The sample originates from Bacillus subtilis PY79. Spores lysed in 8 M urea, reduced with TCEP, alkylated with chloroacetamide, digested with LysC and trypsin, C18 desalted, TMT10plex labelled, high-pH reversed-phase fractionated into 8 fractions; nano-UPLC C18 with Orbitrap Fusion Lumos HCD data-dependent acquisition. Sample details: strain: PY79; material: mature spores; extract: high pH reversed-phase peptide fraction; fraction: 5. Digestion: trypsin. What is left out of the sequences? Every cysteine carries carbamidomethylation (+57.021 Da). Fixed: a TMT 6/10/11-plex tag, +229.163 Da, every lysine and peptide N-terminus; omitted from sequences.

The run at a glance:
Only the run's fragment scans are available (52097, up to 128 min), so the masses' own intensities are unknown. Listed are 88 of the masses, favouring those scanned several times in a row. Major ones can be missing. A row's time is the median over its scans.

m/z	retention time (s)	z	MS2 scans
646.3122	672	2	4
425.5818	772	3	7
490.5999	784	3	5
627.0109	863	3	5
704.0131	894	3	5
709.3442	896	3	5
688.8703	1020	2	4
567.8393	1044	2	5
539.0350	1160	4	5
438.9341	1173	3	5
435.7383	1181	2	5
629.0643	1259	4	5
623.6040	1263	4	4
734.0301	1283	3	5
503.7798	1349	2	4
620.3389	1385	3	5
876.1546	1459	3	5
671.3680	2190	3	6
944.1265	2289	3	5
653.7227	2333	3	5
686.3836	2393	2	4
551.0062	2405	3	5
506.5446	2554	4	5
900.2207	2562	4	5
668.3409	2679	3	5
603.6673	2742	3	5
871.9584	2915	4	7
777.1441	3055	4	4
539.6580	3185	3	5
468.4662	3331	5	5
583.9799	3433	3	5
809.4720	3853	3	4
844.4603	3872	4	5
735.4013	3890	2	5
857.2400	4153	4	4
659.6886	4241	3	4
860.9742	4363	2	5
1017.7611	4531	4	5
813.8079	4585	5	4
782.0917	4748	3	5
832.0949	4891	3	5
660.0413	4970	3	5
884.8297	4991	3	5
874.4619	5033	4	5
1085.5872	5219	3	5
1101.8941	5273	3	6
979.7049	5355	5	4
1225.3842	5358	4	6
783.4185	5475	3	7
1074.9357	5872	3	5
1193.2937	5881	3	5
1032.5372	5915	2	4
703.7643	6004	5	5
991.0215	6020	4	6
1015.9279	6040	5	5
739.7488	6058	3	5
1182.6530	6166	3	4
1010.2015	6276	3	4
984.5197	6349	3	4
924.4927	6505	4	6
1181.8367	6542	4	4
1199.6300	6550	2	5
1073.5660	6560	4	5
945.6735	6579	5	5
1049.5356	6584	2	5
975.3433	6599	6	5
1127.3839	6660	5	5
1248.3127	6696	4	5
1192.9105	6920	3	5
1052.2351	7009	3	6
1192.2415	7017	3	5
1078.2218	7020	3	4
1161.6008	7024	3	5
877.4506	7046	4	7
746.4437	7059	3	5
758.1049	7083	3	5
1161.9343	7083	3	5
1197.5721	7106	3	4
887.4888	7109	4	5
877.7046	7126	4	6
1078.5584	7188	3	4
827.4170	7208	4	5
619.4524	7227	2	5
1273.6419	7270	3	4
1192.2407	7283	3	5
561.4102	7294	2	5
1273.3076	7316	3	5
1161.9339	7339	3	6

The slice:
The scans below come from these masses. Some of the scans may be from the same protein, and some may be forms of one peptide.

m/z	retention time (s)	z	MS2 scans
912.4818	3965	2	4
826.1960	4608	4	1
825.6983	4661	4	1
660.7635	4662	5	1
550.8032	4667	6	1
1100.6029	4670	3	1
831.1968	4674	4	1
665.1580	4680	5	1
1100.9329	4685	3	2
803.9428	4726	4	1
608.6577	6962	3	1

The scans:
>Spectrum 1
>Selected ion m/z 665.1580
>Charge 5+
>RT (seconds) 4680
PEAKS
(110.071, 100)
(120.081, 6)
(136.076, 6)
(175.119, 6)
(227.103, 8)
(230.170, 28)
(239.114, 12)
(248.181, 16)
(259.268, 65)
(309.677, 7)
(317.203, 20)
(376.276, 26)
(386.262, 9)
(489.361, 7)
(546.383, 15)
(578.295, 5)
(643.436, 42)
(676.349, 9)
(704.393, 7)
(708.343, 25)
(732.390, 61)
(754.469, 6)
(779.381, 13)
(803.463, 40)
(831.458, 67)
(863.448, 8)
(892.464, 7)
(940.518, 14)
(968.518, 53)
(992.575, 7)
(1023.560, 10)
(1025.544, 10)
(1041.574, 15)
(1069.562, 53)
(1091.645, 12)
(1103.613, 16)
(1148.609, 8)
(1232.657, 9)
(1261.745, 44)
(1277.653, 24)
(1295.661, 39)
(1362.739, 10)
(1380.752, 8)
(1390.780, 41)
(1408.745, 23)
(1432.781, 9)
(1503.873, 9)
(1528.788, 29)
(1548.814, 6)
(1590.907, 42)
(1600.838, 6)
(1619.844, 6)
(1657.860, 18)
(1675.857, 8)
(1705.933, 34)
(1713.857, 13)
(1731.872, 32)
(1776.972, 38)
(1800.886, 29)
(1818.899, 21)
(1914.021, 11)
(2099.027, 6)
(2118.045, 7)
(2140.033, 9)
Labelled peaks: none
Proposed peptide: unassigned

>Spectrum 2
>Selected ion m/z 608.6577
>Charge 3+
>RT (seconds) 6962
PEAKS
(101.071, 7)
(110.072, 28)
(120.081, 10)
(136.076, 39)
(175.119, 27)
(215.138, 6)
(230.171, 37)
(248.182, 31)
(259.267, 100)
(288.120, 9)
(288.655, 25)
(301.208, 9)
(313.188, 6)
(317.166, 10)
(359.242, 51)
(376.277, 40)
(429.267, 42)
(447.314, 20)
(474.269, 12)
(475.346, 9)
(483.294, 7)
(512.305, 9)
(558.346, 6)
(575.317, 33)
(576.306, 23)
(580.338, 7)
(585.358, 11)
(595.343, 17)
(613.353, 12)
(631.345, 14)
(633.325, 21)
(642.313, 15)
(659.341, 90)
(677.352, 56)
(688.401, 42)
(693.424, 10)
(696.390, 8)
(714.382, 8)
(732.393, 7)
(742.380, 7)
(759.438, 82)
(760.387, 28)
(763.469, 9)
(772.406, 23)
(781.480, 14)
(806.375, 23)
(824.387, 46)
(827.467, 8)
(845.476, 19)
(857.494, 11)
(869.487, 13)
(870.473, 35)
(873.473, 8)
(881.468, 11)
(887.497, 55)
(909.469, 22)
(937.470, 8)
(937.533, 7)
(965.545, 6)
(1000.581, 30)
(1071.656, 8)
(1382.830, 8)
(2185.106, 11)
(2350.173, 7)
Labelled peaks:
659.341	b4-H2O
759.438	y7
677.352	b4
887.497	y8
359.242	y3
824.387	b5
688.401	y6
429.267	b2
230.171	whole tag
870.473	y8-NH3
575.317	y5
1000.581	y9
760.387	b5-CH4SO
175.119	y1
576.306	b3
806.375	b5-H2O
869.487	y8-H2O
613.353	b4-CH4SO
474.269	y4
301.208	b1
512.305	b3-CH4SO
288.120	internal TDA
873.473	b6-CH4SO
937.470	b6
101.071	Q immonium
215.138	internal IT
313.188	internal IQA
Proposed peptide: AQM[+15.9949]TM[+15.9949]IQAITDALR (99%)
From: Pyruvate dehydrogenase E1 component subunit beta (pdhB, P21882)

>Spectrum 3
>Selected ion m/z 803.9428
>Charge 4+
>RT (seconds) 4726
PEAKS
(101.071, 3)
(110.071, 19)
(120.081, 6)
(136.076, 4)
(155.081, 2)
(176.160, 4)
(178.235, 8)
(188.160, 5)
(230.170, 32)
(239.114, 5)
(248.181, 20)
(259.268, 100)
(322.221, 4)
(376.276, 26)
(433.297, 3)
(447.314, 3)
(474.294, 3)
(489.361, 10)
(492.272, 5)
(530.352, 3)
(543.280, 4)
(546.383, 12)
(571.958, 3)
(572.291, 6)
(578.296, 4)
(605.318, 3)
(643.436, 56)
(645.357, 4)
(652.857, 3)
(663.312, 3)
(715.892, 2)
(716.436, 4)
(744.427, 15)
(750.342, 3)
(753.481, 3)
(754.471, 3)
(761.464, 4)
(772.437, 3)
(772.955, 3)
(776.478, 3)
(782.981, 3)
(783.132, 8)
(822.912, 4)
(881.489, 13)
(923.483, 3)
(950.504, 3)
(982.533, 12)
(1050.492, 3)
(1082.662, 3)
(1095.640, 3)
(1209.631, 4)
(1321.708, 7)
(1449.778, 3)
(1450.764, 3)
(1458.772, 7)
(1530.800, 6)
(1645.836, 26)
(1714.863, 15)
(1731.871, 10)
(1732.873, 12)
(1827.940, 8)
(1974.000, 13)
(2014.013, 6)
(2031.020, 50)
Labelled peaks:
643.436	y4
2031.020	b18
230.170	whole tag
376.276	y1
110.071	H immonium
744.427	b6
881.489	b7
1974.000	b17
546.383	y3
1732.873	b15 13C
982.533	b8
489.361	y2
1731.871	b15
1458.772	b12
1321.708	b11
120.081	F immonium
239.114	internal HT
322.221	y4²⁺
645.357	b5
716.436	a6
474.294	b2
754.471	y5-NH3
663.312	internal PELHAD
101.071	Q immonium
155.081	internal PG
Proposed peptide: PFGGGVHTPELHADSLEGLVAQQPGIK (99%)
From: Pyruvate dehydrogenase E1 component subunit beta (pdhB, P21882)

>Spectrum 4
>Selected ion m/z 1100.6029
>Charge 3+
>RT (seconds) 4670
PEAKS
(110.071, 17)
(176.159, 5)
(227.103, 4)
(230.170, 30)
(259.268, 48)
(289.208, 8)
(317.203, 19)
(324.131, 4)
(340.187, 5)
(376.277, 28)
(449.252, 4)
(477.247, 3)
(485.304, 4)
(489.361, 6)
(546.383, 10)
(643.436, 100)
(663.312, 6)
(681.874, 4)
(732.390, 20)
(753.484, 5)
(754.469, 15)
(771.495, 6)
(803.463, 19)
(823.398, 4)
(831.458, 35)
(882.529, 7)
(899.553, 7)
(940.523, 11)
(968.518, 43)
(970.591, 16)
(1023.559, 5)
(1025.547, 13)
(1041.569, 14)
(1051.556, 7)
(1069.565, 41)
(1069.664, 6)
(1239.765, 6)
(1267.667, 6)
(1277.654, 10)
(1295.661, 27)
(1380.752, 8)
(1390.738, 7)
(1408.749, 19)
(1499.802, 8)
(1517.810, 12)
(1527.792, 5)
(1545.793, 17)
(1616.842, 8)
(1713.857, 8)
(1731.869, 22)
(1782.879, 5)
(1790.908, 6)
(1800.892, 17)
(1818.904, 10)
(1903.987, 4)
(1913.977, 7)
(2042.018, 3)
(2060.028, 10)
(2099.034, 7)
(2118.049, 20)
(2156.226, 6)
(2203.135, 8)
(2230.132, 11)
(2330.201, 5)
Relative to scan 3, this peptide measures about 87.04 Da heavier. Shared peaks include that scan's y1, y2, y3 and y4. Shifted by that mass: scan 3's b5 to 732.390 (b6 here), b6 to 831.458 (b7 here), b7 to 968.518 (b8 here), b8 to 1069.565 (b9 here), b11 to 1408.749 (b12 here).
Labelled peaks:
643.436	y4
968.518	b8
1069.565	b9
831.458	b7
230.170	whole tag
376.277	y1
1295.661	b11
1731.869	b15
2118.049	b19
732.390	b6
1408.749	b12
317.203	b1
803.463	a7
1800.892	b16-H2O
1545.793	b13
110.071	H immonium
970.591	y7
754.469	y5-NH3
1041.569	a9
1517.810	a13
940.523	a8
1818.904	b16
1277.654	b11-H2O
546.383	y3
1713.857	b15-H2O
1616.842	b14
289.208	a1
1380.752	a12
1051.556	b9-H2O
1913.977	b17-H2O
1390.738	b12-H2O
899.553	y6
882.529	y6-NH3
771.495	y5
489.361	y2
1267.667	a11
1069.664	y8
663.312	internal PELHAD
1790.908	a16
1239.765	y10
1527.792	b13-H2O
2330.201	b21
340.187	internal PEL
227.103	internal PE
324.131	internal HAD
477.247	internal PELH
Proposed peptide: SPFGGGVHTPELHADSLEGLVAQQPGIK (99%)
From: Pyruvate dehydrogenase E1 component subunit beta (pdhB, P21882)

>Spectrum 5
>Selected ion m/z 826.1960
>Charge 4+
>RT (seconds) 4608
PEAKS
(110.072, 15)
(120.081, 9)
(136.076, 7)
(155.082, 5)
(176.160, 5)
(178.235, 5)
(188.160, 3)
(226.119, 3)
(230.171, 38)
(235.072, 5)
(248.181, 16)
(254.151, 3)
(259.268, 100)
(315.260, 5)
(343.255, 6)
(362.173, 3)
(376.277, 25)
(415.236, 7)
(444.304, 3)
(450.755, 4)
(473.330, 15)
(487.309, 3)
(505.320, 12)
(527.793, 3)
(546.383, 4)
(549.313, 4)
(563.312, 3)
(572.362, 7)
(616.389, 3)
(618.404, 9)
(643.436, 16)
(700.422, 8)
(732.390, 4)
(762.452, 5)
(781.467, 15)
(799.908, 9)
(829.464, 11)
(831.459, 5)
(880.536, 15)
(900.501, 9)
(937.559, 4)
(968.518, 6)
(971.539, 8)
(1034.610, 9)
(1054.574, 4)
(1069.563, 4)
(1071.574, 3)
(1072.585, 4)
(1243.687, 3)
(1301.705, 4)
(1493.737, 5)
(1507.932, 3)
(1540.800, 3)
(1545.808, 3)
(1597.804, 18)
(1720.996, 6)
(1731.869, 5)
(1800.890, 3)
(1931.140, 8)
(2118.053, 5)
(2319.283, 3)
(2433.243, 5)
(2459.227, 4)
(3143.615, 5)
Labelled peaks:
230.171	whole tag
376.277	y1
643.436	y4
110.072	H immonium
120.081	F immonium
968.518	b8
1731.869	b15
2118.053	b19
831.459	b7
546.383	y3
1069.563	b9
732.390	b6
1800.890	b16-H2O
1545.808	b13
Proposed peptide: SPFGGGVHTPELHADSLEGLVAQ[+0.9840]QPGIK isolated at M+1 (55%); SPFGGGVHTPELHADSLEGLVAQQ[+0.9840]PGIK isolated at M+1 (35%)
From: Pyruvate dehydrogenase E1 component subunit beta (pdhB, P21882)

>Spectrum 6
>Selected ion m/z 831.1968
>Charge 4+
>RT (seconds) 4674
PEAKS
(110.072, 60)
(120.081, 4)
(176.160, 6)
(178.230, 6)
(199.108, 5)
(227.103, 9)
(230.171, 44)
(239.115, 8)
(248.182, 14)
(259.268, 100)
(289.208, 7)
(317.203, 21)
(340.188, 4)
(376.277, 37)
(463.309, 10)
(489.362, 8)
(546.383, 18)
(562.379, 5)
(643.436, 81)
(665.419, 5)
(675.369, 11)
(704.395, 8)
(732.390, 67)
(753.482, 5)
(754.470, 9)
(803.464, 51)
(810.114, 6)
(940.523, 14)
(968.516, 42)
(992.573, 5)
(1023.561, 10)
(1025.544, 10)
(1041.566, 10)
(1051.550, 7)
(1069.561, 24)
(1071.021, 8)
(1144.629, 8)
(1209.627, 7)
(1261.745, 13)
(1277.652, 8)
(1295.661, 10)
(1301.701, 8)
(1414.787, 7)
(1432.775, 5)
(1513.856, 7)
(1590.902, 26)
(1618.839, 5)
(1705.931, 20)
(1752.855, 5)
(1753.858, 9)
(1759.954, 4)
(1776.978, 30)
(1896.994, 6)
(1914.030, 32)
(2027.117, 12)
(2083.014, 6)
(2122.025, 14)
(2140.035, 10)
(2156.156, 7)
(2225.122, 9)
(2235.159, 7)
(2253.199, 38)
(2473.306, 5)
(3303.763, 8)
Compared with scan 4, the neutral mass is about 21.97 Da heavier. Shared peaks include scan 4's b6, b8, b9, b11, y1, y2, y3 and y4. Shifted by that mass: scan 4's b19 to 2140.035.
Labelled peaks:
643.436	y4
732.390	b6
110.072	H immonium
230.171	whole tag
968.516	b8
2253.199	y19
376.277	y1
1914.030	y16
1776.978	y15
1590.902	y13
1069.561	b9
317.203	b1
1705.931	y14
546.383	y3
2122.025	b19-H2O
940.523	a8
2027.117	y17
675.369	b5
1295.661	b11
1041.566	a9
2140.035	b19
754.470	y5-NH3
227.103	internal PE
489.362	y2
239.115	internal HT
704.395	a6
1277.652	b11-H2O
1051.550	b9-H2O
2156.156	y18
289.208	a1
1896.994	y16-NH3
2083.014	b18
199.108	internal TP
2473.306	y21-H2O
1759.954	y15-NH3
120.081	F immonium
340.188	internal PEL
Proposed peptide: SPFGGGVHTPELHADSLEGLVAQQPGIK and a sodium ion in place of a proton (+21.982 Da), position not fixed by the fragments (90%)
From: Pyruvate dehydrogenase E1 component subunit beta (pdhB, P21882)

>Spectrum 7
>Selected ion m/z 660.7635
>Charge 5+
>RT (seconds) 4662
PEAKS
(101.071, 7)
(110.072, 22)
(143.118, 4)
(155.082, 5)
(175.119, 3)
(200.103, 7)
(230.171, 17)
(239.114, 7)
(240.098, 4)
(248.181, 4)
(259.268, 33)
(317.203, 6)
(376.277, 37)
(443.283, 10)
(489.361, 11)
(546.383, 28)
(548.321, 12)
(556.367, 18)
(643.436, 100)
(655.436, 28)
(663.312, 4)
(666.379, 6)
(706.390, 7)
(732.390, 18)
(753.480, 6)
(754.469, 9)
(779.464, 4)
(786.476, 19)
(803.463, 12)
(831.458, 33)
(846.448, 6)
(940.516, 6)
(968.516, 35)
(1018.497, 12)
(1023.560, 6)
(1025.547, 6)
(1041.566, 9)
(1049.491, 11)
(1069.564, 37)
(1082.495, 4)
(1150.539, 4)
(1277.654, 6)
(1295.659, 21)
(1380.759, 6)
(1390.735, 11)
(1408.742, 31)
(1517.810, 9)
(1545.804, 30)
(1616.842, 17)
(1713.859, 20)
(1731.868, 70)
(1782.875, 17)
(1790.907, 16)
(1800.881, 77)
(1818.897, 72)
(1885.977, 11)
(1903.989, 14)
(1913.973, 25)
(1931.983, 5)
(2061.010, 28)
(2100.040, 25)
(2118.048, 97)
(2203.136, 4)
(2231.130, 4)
Same neutral mass as scan 4, at another charge and at about the same time. Recurring here: that scan's b14, b15, b16, b19, y1, y2, y3 and y4.
Labelled peaks:
643.436	y4
2118.048	b19
1800.881	b16-H2O
1818.897	b16
1731.868	b15
1069.564	b9
376.277	y1
968.516	b8
831.458	b7
1408.742	b12
1545.804	b13
2061.010	b18
546.383	y3
2100.040	b19-H2O
1913.973	b17-H2O
110.072	H immonium
1295.659	b11
1713.859	b15-H2O
732.390	b6
1616.842	b14
230.171	whole tag
1790.907	a16
1903.989	a17
803.463	a7
489.361	y2
1390.735	b12-H2O
1041.566	a9
754.469	y5-NH3
1517.810	a13
200.103	internal AQ
101.071	Q immonium
239.114	internal HT
940.516	a8
1277.654	b11-H2O
317.203	b1
155.082	internal PG
1931.983	b17
2231.130	b20
2203.136	a20
663.312	internal PELHAD
Proposed peptide: SPFGGGVHTPELHADSLEGLVAQQPGIK (99%)
From: Pyruvate dehydrogenase E1 component subunit beta (pdhB, P21882)
Likely also present: NVIVMIGDGM[+15.9949]GTPYIR/3 at m/z 661.02, with y1 175.119, b2 443.283, y4 548.321, b3 556.367, b4 655.436, y6 706.390, b5 786.476, y10 1082.495

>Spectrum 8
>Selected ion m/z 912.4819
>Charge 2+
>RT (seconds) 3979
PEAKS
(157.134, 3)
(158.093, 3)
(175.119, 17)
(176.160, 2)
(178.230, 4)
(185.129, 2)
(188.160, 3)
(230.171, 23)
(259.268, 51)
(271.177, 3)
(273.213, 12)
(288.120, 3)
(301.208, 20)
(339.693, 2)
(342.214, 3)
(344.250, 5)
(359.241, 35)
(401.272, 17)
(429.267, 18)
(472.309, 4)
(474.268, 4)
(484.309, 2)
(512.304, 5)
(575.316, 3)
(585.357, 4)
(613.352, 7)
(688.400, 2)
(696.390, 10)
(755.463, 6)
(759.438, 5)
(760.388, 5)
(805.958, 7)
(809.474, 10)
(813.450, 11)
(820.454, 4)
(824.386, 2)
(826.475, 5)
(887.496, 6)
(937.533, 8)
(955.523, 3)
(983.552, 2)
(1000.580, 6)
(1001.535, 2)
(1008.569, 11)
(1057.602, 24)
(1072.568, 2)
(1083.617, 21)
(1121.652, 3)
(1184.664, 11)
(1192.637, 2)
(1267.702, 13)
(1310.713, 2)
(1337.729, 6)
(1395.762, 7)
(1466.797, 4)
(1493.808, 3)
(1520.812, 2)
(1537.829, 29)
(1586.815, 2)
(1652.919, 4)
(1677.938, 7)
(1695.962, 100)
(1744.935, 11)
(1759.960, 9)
The same neutral mass as scan 2, at another charge, but 50 min earlier. Shared peaks include scan 2's y1, y3, y4, y5, y6, y7, y8 and y9.
Labelled peaks:
359.241	y3
230.171	whole tag
1083.617	y10-CH4SO
301.208	b1
429.267	b2
175.119	y1
401.272	a2
273.213	a1
1184.664	y11-CH4SO
613.352	b4-CH4SO
887.496	y8
1000.580	y9
760.388	b5-CH4SO
512.304	b3-CH4SO
759.438	y7
474.268	y4
575.316	y5
158.093	y1-NH3
288.120	internal TDA
271.177	y2-NH3
342.214	y3-NH3
1001.535	b7-CH4SO
688.400	y6
983.552	y9-NH3
1072.568	b8-CH4SO
824.386	b5
Proposed peptide: AQM[+15.9949]TM[+15.9949]IQAITDALR (99%)
From: Pyruvate dehydrogenase E1 component subunit beta (pdhB, P21882)

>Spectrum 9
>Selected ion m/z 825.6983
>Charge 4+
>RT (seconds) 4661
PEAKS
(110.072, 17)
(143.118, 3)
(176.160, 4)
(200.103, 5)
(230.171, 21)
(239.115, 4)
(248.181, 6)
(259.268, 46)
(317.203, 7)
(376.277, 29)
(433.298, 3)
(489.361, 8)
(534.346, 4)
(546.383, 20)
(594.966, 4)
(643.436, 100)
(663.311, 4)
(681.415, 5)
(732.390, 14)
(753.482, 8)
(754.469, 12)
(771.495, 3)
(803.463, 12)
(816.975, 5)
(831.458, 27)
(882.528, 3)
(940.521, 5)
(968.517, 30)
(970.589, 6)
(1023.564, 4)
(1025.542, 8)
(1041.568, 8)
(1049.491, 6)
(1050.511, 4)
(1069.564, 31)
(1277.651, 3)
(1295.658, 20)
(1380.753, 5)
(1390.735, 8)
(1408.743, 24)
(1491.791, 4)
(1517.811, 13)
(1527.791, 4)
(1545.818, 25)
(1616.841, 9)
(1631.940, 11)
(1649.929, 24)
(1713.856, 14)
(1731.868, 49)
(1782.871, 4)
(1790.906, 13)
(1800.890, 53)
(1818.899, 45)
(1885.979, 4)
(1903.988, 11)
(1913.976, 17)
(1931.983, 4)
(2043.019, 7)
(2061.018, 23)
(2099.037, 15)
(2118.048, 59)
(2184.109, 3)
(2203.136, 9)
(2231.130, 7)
The same neutral mass as scan 7, at another charge and at about the same time. Shared peaks include that scan's b17, b18, b19, b20, y1, y2, y3 and y4.
Labelled peaks:
643.436	y4
2118.048	b19
1800.890	b16-H2O
1731.868	b15
1818.899	b16
1069.564	b9
968.517	b8
376.277	y1
831.458	b7
1408.743	b12
2061.018	b18
230.171	whole tag
1295.658	b11
546.383	y3
110.072	H immonium
1913.976	b17-H2O
732.390	b6
1713.856	b15-H2O
1790.906	a16
803.463	a7
754.469	y5-NH3
1903.988	a17
2203.136	a20
1616.841	b14
489.361	y2
1041.568	a9
1390.735	b12-H2O
317.203	b1
2231.130	b20
2043.019	b18-H2O
970.589	y7
940.521	a8
1380.753	a12
200.103	internal AQ
663.311	internal PELHAD
1931.983	b17
1527.791	b13-H2O
239.115	internal HT
882.528	y6-NH3
771.495	y5
1277.651	b11-H2O
Proposed peptide: SPFGGGVHTPELHADSLEGLVAQQPGIK (99%)
From: Pyruvate dehydrogenase E1 component subunit beta (pdhB, P21882)

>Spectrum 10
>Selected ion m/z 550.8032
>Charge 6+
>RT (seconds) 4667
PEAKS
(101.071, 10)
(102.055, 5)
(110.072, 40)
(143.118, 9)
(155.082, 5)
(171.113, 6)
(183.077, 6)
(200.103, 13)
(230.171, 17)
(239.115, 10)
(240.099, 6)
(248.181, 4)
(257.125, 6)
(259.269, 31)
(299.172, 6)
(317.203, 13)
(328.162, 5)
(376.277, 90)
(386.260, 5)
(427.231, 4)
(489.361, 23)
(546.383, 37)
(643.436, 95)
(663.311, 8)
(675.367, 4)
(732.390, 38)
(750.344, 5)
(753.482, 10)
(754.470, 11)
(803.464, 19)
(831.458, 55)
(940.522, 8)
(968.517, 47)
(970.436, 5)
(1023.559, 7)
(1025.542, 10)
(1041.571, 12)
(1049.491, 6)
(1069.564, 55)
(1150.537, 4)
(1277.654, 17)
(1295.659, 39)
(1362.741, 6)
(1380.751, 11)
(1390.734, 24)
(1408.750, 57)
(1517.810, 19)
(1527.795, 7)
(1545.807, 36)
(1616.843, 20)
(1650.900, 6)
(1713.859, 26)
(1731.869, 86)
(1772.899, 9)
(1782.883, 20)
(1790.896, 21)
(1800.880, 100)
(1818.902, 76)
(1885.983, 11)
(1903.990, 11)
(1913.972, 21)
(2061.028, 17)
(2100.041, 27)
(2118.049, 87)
The same neutral mass as scan 7, at another charge and at about the same time. Shared peaks include that scan's b15, b16, b18, b19, y1, y2, y3 and y4.
Labelled peaks:
1800.880	b16-H2O
643.436	y4
376.277	y1
2118.049	b19
1731.869	b15
1818.902	b16
1408.750	b12
1069.564	b9
831.458	b7
968.517	b8
110.072	H immonium
1295.659	b11
732.390	b6
546.383	y3
1545.807	b13
2100.041	b19-H2O
1713.859	b15-H2O
1390.734	b12-H2O
489.361	y2
1913.972	b17-H2O
1790.896	a16
1616.843	b14
1517.810	a13
803.464	a7
2061.028	b18
1277.654	b11-H2O
230.171	whole tag
200.103	internal AQ
317.203	b1
1041.571	a9
754.470	y5-NH3
1380.751	a12
239.115	internal HT
101.071	Q immonium
143.118	internal GL-CO
663.311	internal PELHAD
940.522	a8
1527.795	b13-H2O
257.125	internal QQ
299.172	internal VAQ
171.113	internal GL
155.082	internal PG
386.260	a2
102.055	E immonium
328.162	internal AQQ
427.231	internal VAQQ
675.367	b5
Proposed peptide: SPFGGGVHTPELHADSLEGLVAQQPGIK (99%)
From: Pyruvate dehydrogenase E1 component subunit beta (pdhB, P21882)

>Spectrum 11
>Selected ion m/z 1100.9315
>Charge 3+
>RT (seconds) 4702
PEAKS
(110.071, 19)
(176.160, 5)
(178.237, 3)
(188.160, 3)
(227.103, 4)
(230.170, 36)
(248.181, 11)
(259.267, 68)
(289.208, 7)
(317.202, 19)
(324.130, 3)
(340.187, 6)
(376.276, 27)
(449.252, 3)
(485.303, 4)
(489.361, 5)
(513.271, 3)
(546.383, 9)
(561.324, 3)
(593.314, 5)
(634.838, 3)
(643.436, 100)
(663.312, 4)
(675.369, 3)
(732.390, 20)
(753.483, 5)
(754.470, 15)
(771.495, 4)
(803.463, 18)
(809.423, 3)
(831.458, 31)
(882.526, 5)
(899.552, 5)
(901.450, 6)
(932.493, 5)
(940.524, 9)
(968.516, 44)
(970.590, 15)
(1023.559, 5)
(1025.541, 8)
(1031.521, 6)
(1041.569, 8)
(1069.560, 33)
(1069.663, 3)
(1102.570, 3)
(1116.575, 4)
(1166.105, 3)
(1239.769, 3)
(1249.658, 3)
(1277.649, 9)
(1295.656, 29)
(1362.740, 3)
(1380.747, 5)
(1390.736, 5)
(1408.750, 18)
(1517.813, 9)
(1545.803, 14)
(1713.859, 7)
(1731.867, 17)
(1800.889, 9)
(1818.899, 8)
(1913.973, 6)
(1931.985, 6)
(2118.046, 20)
Labelled peaks:
643.436	y4
968.516	b8
230.170	whole tag
1069.560	b9
831.458	b7
1295.656	b11
376.276	y1
732.390	b6
2118.046	b19
110.071	H immonium
317.202	b1
803.463	a7
1408.750	b12
1731.867	b15
970.590	y7
754.470	y5-NH3
1545.803	b13
940.524	a8
1800.889	b16-H2O
1517.813	a13
1277.649	b11-H2O
546.383	y3
1818.899	b16
1041.569	a9
1713.859	b15-H2O
289.208	a1
340.187	internal PEL
1913.973	b17-H2O
1931.985	b17
1390.736	b12-H2O
899.552	y6
489.361	y2
1380.747	a12
882.526	y6-NH3
771.495	y5
663.312	internal PELHAD
227.103	internal PE
324.130	internal HAD
675.369	b5
561.324	b3
1069.663	y8
1239.769	y10
Proposed peptide: SPFGGGVHTPELHADSLEGLVAQQPGIK isolated at M+1 (99%)
From: Pyruvate dehydrogenase E1 component subunit beta (pdhB, P21882)

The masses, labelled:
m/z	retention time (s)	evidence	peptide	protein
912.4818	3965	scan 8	AQM[+15.9949]TM[+15.9949]IQAITDALR	pdhB
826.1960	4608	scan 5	SPFGGGVHTPELHADSLEGLVAQ[+0.9840]QPGIK isolated at M+1 (uncertain)	pdhB
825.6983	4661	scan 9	SPFGGGVHTPELHADSLEGLVAQQPGIK	pdhB
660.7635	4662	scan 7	SPFGGGVHTPELHADSLEGLVAQQPGIK	pdhB
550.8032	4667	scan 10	SPFGGGVHTPELHADSLEGLVAQQPGIK	pdhB
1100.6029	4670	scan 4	SPFGGGVHTPELHADSLEGLVAQQPGIK	pdhB
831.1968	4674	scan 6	SPFGGGVHTPELHADSLEGLVAQQPGIK with a sodium ion in place of a proton (+21.982 Da); the site is not settled	pdhB
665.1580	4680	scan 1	unknown	-
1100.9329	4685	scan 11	SPFGGGVHTPELHADSLEGLVAQQPGIK isolated at M+1	pdhB
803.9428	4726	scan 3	PFGGGVHTPELHADSLEGLVAQQPGIK	pdhB
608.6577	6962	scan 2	AQM[+15.9949]TM[+15.9949]IQAITDALR	pdhB

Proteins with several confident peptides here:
- Scans 2, 3, 4, 5, 6, 7, 8, 9, 10 and 11: 3 peptides of Pyruvate dehydrogenase E1 component subunit beta (pdhB, P21882). These scans cover residues 2-15 and 117-144 of its 325 residues.